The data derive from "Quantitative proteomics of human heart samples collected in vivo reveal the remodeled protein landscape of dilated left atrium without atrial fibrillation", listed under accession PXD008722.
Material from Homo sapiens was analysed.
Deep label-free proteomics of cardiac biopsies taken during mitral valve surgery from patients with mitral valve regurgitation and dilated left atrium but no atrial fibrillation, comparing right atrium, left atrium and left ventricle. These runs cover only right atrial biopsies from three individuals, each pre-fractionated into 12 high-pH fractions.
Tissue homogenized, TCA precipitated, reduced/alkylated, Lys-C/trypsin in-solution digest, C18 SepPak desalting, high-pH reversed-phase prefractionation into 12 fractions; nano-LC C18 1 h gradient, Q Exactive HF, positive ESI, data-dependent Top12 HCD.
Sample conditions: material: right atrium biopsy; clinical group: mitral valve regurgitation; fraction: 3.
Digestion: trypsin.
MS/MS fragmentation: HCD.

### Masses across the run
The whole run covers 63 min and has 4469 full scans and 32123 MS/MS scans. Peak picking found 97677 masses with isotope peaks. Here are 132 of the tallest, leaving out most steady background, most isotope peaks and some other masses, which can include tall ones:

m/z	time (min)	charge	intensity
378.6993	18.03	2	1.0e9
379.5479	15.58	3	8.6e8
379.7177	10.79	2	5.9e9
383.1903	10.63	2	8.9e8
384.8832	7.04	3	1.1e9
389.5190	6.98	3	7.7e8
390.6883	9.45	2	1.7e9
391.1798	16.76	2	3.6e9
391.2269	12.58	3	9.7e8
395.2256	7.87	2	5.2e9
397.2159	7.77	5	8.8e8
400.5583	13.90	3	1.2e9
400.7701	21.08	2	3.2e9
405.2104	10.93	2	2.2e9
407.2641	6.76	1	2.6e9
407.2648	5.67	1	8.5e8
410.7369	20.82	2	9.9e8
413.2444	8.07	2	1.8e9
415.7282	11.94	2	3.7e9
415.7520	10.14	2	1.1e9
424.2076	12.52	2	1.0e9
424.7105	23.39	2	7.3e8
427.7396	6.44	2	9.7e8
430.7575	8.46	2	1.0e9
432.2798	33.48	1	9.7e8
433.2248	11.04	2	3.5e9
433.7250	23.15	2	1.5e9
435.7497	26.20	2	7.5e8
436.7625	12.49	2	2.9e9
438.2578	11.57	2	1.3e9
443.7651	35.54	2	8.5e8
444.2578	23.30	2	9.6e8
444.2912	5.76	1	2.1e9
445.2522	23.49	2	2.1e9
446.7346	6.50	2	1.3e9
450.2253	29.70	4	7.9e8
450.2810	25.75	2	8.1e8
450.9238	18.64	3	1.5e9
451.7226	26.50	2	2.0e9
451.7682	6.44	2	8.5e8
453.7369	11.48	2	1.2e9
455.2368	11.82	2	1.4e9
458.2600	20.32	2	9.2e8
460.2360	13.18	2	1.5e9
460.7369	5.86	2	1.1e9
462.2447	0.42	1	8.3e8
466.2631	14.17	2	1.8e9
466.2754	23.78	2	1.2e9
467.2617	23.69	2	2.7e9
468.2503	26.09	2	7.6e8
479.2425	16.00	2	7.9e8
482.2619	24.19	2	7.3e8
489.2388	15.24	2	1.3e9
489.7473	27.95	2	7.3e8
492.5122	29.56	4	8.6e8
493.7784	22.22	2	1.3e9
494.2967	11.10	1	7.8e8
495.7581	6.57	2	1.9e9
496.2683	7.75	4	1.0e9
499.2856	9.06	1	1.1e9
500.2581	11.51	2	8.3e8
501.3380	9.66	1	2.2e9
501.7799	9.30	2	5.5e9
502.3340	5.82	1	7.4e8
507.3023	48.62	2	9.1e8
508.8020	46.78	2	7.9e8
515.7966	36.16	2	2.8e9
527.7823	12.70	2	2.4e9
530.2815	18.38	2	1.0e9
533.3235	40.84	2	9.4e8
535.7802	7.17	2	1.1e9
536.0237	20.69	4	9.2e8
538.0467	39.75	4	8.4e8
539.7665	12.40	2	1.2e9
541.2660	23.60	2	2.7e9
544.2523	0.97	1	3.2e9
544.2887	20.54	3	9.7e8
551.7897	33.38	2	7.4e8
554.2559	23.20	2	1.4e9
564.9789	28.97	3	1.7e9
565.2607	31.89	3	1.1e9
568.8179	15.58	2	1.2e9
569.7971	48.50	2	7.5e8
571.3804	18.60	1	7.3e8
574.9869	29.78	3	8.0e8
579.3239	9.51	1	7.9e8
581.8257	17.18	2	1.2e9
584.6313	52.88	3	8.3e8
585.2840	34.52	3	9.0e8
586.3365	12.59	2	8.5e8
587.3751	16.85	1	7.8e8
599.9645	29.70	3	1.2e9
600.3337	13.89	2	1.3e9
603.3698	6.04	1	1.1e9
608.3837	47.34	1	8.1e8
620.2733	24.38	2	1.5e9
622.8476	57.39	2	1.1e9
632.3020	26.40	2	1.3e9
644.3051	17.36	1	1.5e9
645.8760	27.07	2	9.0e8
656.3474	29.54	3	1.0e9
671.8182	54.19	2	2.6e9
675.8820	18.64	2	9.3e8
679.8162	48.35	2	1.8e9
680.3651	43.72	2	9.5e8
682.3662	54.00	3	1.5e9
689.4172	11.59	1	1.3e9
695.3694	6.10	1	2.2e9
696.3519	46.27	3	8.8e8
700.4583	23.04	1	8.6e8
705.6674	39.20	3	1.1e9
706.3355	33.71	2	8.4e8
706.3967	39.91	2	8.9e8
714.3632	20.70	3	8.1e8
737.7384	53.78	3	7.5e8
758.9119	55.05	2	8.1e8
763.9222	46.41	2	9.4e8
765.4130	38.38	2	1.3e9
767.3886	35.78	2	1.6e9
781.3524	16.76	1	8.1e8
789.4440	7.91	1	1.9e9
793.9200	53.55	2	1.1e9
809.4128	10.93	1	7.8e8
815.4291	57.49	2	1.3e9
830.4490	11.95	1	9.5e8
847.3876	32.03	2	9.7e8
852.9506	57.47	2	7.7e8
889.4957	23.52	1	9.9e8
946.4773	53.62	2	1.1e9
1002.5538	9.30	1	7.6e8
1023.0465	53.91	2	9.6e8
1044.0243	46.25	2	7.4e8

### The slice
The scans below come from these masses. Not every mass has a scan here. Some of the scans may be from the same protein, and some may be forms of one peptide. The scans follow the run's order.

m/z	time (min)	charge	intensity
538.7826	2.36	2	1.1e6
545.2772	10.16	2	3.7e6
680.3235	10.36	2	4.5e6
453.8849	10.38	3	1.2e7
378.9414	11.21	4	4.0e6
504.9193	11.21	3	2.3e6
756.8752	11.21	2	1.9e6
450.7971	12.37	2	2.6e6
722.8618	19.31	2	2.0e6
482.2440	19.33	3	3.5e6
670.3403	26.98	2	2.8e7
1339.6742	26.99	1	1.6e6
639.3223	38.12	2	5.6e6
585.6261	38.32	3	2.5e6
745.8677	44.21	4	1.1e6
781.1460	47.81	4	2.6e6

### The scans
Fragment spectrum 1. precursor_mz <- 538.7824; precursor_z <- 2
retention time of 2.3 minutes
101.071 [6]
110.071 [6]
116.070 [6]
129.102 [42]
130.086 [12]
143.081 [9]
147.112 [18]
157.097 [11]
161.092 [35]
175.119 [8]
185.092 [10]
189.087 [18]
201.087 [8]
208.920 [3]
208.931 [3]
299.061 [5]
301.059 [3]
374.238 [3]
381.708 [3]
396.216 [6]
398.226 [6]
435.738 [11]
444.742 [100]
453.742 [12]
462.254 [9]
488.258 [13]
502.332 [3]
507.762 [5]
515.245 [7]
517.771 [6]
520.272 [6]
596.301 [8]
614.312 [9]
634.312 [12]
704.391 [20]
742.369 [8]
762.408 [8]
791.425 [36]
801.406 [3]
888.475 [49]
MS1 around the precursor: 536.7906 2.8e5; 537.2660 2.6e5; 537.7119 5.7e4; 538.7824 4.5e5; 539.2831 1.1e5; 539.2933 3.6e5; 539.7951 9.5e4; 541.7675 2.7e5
Candidate: TSPSSDKVQK
ID confidence: 0.99
From: Vitamin K-dependent gamma-carboxylase (GGCX, P38435)
Interpreted peaks: 101.071 = Imm-Q, 129.102 = y1-H2O, 130.086 = y1-NH3, 147.112 = y1, 157.097 = internal-SP-CO, 161.092 = a2, 185.092 = internal-SP, 189.087 = b2, 374.238 = y3, 396.216 = y7²⁺, 435.738 = y8-H2O²⁺, 444.742 = y8²⁺, 488.258 = y9²⁺, 502.332 = y4, 515.245 = internal-PSSDK, 614.312 = internal-PSSDKV, 704.391 = y6, 791.425 = y7, 888.475 = y8

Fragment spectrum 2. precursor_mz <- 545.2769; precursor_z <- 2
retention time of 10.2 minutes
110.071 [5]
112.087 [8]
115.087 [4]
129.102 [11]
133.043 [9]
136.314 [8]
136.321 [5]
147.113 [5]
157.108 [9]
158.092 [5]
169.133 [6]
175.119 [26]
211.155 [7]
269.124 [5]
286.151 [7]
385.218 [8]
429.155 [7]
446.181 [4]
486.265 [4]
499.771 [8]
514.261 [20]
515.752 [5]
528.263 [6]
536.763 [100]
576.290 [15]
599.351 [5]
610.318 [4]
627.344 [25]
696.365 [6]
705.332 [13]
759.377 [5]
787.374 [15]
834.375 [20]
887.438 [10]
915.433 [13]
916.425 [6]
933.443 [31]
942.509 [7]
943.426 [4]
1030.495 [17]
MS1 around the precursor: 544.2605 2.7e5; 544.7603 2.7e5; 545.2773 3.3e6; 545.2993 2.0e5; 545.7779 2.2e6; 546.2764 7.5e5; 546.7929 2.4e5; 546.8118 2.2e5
Candidate: RVEELC[Carbamidomethyl]QR
ID confidence: 0.99
From: E3 ubiquitin-protein ligase BRE1B (RNF40, O75150)
Interpreted peaks: 112.087 = Imm-R-NH3, 133.043 = Imm-C(cam), 157.108 = y1-H2O, 158.092 = y1-NH3, 175.119 = y1, 286.151 = y2-NH3, 385.218 = b3, 446.181 = y3-NH3, 486.265 = a4, 514.261 = b4, 536.763 = parent-NH3²⁺, 576.290 = y4, 599.351 = a5, 610.318 = b5-NH3, 627.344 = b5, 705.332 = y5, 759.377 = a6, 787.374 = b6, 834.375 = y6, 887.438 = a7, 915.433 = b7, 916.425 = y7-NH3, 933.443 = y7

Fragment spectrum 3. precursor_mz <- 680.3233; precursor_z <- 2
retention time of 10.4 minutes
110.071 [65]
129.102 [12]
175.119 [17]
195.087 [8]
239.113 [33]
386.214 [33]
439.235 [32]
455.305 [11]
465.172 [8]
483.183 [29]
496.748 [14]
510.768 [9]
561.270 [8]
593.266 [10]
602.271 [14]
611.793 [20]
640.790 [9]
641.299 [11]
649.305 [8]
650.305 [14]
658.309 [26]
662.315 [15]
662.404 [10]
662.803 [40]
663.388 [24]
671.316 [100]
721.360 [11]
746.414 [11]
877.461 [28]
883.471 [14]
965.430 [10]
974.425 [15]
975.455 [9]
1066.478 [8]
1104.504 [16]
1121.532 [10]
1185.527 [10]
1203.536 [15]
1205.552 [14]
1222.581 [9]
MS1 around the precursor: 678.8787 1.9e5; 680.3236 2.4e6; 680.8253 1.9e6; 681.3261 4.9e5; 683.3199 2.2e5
Candidate: HTEN[Deamidated]TFSRPGGR
ID confidence: 0.99
From: Caldesmon (CALD1, Q05682)
Interpreted peaks: 110.071 = Imm-H, 175.119 = y1, 239.113 = b2, 386.214 = y4, 439.235 = y8²⁺, 465.172 = b4-H2O, 483.183 = b4, 496.748 = y9²⁺, 561.270 = y10²⁺, 593.266 = b11²⁺, 611.793 = y11²⁺, 671.316 = parent-H2O²⁺, 877.461 = y8, 974.425 = b8, 975.455 = y9-NH3, 1104.504 = y10-NH3, 1121.532 = y10, 1185.527 = b11, 1205.552 = y11-NH3, 1222.581 = y11

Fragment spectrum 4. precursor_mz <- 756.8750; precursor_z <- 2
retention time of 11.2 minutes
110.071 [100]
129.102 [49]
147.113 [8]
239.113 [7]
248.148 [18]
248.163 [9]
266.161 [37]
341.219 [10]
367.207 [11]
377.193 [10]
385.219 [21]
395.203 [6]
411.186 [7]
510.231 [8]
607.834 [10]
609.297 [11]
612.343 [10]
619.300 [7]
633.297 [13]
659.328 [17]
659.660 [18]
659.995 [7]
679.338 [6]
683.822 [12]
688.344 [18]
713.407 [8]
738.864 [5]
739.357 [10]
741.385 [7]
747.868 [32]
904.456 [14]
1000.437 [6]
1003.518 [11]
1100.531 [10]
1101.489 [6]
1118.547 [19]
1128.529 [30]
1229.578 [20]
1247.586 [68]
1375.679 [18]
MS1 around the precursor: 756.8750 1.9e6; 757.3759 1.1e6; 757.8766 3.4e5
Candidate: HKEDVYENLHTK
ID confidence: 0.99
From: Tyrosine-protein phosphatase non-receptor type 6 (PTPN6, P29350)
Interpreted peaks: 110.071 = Imm-H, 129.102 = y1-H2O, 147.113 = y1, 239.113 = internal-HT, 248.148 = b2-H2O, 248.163 = y2, 266.161 = b2, 367.207 = a3, 377.193 = b3-H2O, 385.219 = y3, 395.203 = b3, 510.231 = b4, 609.297 = b5, 612.343 = y5, 633.297 = b10²⁺, 679.338 = y11-H2O²⁺, 683.822 = b11²⁺, 688.344 = y11²⁺, 741.385 = y6, 747.868 = parent-H2O²⁺, 904.456 = y7, 1003.518 = y8, 1100.531 = y9-H2O, 1118.547 = y9, 1128.529 = b9, 1229.578 = y10-H2O, 1247.586 = y10, 1375.679 = y11

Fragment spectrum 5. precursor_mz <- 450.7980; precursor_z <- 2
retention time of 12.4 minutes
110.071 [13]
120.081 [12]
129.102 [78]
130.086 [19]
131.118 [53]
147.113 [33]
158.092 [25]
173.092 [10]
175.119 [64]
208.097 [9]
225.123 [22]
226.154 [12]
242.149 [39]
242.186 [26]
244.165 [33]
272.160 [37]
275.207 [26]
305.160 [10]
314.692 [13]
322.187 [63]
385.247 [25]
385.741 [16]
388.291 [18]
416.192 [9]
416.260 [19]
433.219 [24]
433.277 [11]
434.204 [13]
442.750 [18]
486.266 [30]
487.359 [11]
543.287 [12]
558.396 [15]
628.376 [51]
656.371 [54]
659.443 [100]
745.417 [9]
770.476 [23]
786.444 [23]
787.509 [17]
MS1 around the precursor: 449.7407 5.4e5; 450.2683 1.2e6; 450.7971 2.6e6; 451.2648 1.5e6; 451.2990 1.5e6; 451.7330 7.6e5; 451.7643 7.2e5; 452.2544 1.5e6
Candidate: LQTAVLKK
ID confidence: 0.99
From: Caldesmon (CALD1, Q05682)
Interpreted peaks: 129.102 = y1-H2O, 130.086 = y1-NH3, 147.113 = y1, 225.123 = b2-NH3, 242.149 = b2, 272.160 = internal-TAV, 275.207 = y2, 385.247 = y7-H2O²⁺, 385.741 = y7-NH3²⁺, 388.291 = y3, 487.359 = y4, 558.396 = y5, 659.443 = y6, 770.476 = y7-NH3, 787.509 = y7

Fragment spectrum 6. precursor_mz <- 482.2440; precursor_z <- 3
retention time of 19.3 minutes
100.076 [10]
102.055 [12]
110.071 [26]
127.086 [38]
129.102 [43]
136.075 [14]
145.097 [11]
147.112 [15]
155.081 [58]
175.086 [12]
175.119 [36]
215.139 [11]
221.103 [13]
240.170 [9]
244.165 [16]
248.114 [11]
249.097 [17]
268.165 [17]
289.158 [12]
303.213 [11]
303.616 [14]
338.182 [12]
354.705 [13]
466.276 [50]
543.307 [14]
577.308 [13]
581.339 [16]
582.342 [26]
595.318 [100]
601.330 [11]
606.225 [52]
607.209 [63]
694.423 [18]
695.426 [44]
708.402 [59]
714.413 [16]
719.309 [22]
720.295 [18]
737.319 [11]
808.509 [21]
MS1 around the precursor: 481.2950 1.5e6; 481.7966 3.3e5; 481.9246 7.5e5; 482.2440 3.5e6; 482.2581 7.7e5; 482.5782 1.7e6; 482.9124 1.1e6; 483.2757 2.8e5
Candidate: QHNEDILEYKR
ID confidence: 0.99
From: NADH dehydrogenase [ubiquinone] 1 subunit C1, mitochondrial (NDUFC1, O43677)
Interpreted peaks: 102.055 = Imm-E, 110.071 = Imm-H, 136.075 = Imm-Y, 175.119 = y1, 248.114 = b2-H2O, 249.097 = b2-NH3, 289.158 = y4-H2O²⁺, 303.213 = y2, 303.616 = b5-H2O²⁺, 354.705 = y5²⁺, 466.276 = y3, 577.308 = y4-H2O, 595.318 = y4, 606.225 = b5-H2O, 607.209 = b5-NH3, 708.402 = y5, 719.309 = b6-H2O, 720.295 = b6-NH3, 737.319 = b6

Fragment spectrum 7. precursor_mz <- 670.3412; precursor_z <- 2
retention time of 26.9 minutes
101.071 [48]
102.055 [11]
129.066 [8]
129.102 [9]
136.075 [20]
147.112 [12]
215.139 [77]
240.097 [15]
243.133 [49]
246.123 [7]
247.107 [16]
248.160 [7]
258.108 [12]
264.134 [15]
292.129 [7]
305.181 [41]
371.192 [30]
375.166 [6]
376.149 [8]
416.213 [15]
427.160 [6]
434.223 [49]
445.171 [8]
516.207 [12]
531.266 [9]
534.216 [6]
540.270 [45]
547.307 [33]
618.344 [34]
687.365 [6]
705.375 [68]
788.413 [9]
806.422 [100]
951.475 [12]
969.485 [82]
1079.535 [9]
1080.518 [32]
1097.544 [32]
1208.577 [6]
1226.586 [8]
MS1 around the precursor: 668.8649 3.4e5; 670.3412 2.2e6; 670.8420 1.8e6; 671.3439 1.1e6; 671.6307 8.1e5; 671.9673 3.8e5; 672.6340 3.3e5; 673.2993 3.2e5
Candidate: LEQYTSAIEGTK
ID confidence: 0.99
From: Caldesmon (CALD1, Q05682)
Interpreted peaks: 101.071 = Imm-Q, 102.055 = Imm-E, 129.102 = y1-H2O, 136.075 = Imm-Y, 147.112 = y1, 215.139 = a2, 240.097 = internal-EQ-H2O, 243.133 = b2, 248.160 = y2, 258.108 = internal-EQ, 264.134 = internal-QY-CO, 292.129 = internal-QY, 305.181 = y3, 371.192 = b3, 416.213 = y4-H2O, 434.223 = y4, 540.270 = y10-H2O²⁺, 547.307 = y5, 618.344 = y6, 687.365 = y7-H2O, 705.375 = y7, 788.413 = y8-H2O, 806.422 = y8, 951.475 = y9-H2O, 969.485 = y9, 1079.535 = y10-H2O, 1080.518 = y10-NH3, 1097.544 = y10, 1208.577 = y11-H2O, 1226.586 = y11

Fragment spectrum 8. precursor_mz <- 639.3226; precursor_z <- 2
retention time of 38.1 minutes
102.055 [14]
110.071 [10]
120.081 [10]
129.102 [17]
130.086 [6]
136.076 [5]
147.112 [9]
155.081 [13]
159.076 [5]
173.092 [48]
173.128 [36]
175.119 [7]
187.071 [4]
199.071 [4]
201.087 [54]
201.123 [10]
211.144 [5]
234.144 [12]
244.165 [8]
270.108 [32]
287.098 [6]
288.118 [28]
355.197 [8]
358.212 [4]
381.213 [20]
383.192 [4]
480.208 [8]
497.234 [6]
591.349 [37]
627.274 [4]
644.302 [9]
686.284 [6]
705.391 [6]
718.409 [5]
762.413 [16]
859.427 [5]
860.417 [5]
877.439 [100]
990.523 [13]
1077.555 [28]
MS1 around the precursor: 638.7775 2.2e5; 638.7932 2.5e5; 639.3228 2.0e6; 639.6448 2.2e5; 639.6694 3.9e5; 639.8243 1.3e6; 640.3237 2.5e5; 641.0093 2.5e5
Candidate: AESLN[Deamidated]GNPLFSK
ID confidence: 0.99
From: Ferrochelatase, mitochondrial (FECH, P22830)
Interpreted peaks: 102.055 = Imm-E, 120.081 = Imm-F, 129.102 = y1-H2O, 130.086 = y1-NH3, 147.112 = y1, 173.092 = a2, 173.128 = internal-SL-CO, 201.087 = b2, 201.123 = internal-SL, 211.144 = internal-PL, 234.144 = y2, 270.108 = b3-H2O, 287.098 = internal-N[Deamidated]GN, 288.118 = b3, 358.212 = internal-PLF, 381.213 = y3, 383.192 = b4-H2O, 591.349 = y5, 705.391 = y6, 762.413 = y7, 859.427 = y8-H2O, 860.417 = y8-NH3, 877.439 = y8, 990.523 = y9, 1077.555 = y10

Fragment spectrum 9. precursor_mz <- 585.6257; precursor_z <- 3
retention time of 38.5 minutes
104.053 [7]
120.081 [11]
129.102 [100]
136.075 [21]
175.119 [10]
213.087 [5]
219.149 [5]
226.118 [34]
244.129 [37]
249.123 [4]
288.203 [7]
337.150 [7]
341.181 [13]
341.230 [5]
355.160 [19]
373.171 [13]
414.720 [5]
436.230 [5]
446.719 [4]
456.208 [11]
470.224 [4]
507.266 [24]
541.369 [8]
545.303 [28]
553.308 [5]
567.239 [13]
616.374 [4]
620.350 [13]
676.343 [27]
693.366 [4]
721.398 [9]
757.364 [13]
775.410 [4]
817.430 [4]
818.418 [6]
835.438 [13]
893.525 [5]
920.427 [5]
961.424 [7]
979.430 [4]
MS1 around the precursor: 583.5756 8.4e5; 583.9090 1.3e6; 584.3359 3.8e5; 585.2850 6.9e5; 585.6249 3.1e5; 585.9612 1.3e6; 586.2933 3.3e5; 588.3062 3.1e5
Candidate: ALRPDM[Oxidation]GYNTLANFR
ID confidence: 0.99
From: Serine/threonine-protein kinase Nek7 (NEK7, Q8TDX7)
Interpreted peaks: 104.053 = Imm-M, 120.081 = Imm-F, 136.075 = Imm-Y, 175.119 = y1, 341.230 = b3, 436.230 = y3, 507.266 = y4, 553.308 = b5, 620.350 = y5, 693.366 = b7-CH4SO, 721.398 = y6, 757.364 = b7, 817.430 = y7-H2O, 818.418 = y7-NH3, 835.438 = y7, 920.427 = b8

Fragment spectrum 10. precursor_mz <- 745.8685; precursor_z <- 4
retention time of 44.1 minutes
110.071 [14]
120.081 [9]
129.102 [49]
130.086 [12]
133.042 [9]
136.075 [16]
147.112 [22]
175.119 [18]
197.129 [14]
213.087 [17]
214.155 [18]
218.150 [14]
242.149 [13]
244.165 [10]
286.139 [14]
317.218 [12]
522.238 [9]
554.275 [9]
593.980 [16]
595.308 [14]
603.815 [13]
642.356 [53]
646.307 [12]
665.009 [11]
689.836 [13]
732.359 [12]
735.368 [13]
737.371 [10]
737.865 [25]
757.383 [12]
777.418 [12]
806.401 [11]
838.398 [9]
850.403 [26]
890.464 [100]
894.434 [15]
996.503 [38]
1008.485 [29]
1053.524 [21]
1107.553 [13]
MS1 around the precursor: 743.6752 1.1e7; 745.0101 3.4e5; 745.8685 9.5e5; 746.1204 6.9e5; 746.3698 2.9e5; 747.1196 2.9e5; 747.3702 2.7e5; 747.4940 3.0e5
Candidate: QLVNM[Oxidation]C[Carbamidomethyl]INPDPEKRPDVTYVYDVAK
ID confidence: 0.90
From: Serine/threonine-protein kinase Nek7 (NEK7, Q8TDX7)
Interpreted peaks: 129.102 = y1-H2O, 130.086 = y1-NH3, 133.042 = Imm-C(cam), 136.075 = Imm-Y, 147.112 = y1, 213.087 = internal-PD, 214.155 = a2, 218.150 = y2, 242.149 = b2, 286.139 = internal-DVA, 317.218 = y3, 593.980 = y15³⁺, 595.308 = y5, 777.418 = y13²⁺, 850.403 = b21³⁺, 890.464 = y15²⁺, 996.503 = y17²⁺, 1053.524 = y18²⁺

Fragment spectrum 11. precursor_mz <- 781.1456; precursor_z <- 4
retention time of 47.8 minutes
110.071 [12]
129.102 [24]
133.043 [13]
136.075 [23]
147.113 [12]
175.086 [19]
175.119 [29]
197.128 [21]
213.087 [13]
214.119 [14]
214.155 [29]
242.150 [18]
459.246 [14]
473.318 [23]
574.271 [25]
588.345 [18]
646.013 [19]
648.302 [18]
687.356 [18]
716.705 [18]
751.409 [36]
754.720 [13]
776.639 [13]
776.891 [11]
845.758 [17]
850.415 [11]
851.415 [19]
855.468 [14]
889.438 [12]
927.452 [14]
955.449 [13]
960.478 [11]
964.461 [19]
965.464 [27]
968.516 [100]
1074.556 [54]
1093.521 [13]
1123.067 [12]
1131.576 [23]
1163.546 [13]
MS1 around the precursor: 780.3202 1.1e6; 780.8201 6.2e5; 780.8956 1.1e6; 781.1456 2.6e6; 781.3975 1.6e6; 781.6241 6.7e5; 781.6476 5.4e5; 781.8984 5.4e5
Candidate: QLVNMC[Carbamidomethyl]INPDPEKRPDVTYVYDVAKR as its M+1 isotope
ID confidence: 0.90
From: Serine/threonine-protein kinase Nek7 (NEK7, Q8TDX7)
Interpreted peaks: 133.043 = Imm-C(cam), 136.075 = Imm-Y, 175.119 = y1, 213.087 = internal-PD, 214.119 = internal-VN, 214.155 = a2, 242.150 = b2, 473.318 = y4, 588.345 = y5, 646.013 = y16³⁺, 716.705 = y18³⁺, 751.409 = y6, 754.720 = y19³⁺, 776.639 = parent-NH3⁴⁺, 776.891 = parent-NH3⁴⁺ 13C, 845.758 = y21³⁺, 855.468 = y14²⁺, 889.438 = y22³⁺, 927.452 = y23³⁺, 955.449 = b8-H2O, 960.478 = y24³⁺, 968.516 = y16²⁺, 1074.556 = y18²⁺, 1123.067 = y19-NH3²⁺, 1131.576 = y19²⁺

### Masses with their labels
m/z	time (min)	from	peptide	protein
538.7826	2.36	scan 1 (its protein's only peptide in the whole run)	TSPSSDKVQK	GGCX (rests on one peptide)
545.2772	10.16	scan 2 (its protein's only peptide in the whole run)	RVEELC[Carbamidomethyl]QR	RNF40 (rests on one peptide)
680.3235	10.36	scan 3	HTEN[Deamidated]TFSRPGGR	CALD1
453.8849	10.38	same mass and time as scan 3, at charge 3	HTEN[Deamidated]TFSRPGGR	CALD1
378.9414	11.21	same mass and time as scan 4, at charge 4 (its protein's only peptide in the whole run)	HKEDVYENLHTK	PTPN6 (rests on one peptide)
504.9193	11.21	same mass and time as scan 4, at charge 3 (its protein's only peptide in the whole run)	HKEDVYENLHTK	PTPN6 (rests on one peptide)
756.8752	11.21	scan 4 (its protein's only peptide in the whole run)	HKEDVYENLHTK	PTPN6 (rests on one peptide)
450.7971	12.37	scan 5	LQTAVLKK	CALD1
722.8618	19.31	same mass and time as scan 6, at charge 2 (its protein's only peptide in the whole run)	QHNEDILEYKR	NDUFC1 (rests on one peptide)
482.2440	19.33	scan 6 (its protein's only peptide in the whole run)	QHNEDILEYKR	NDUFC1 (rests on one peptide)
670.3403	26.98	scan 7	LEQYTSAIEGTK	CALD1
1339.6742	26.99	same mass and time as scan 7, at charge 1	LEQYTSAIEGTK	CALD1
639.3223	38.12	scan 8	AESLN[Deamidated]GNPLFSK	FECH
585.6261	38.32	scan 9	ALRPDM[Oxidation]GYNTLANFR	NEK7
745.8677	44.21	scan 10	QLVNM[Oxidation]C[Carbamidomethyl]INPDPEKRPDVTYVYDVAK	NEK7
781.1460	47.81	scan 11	QLVNMC[Carbamidomethyl]INPDPEKRPDVTYVYDVAKR as its M+1 isotope	NEK7

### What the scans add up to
- Scans 3, 5 and 7: 3 peptides of Caldesmon (CALD1, Q05682). These scans cover residues 428-435, 505-516 and 679-690 of its 793 residues.
- Scans 9, 10 and 11: 3 peptides of Serine/threonine-protein kinase Nek7 (NEK7, Q8TDX7). These scans cover residues 21-35 and 269-294 of its 302 residues.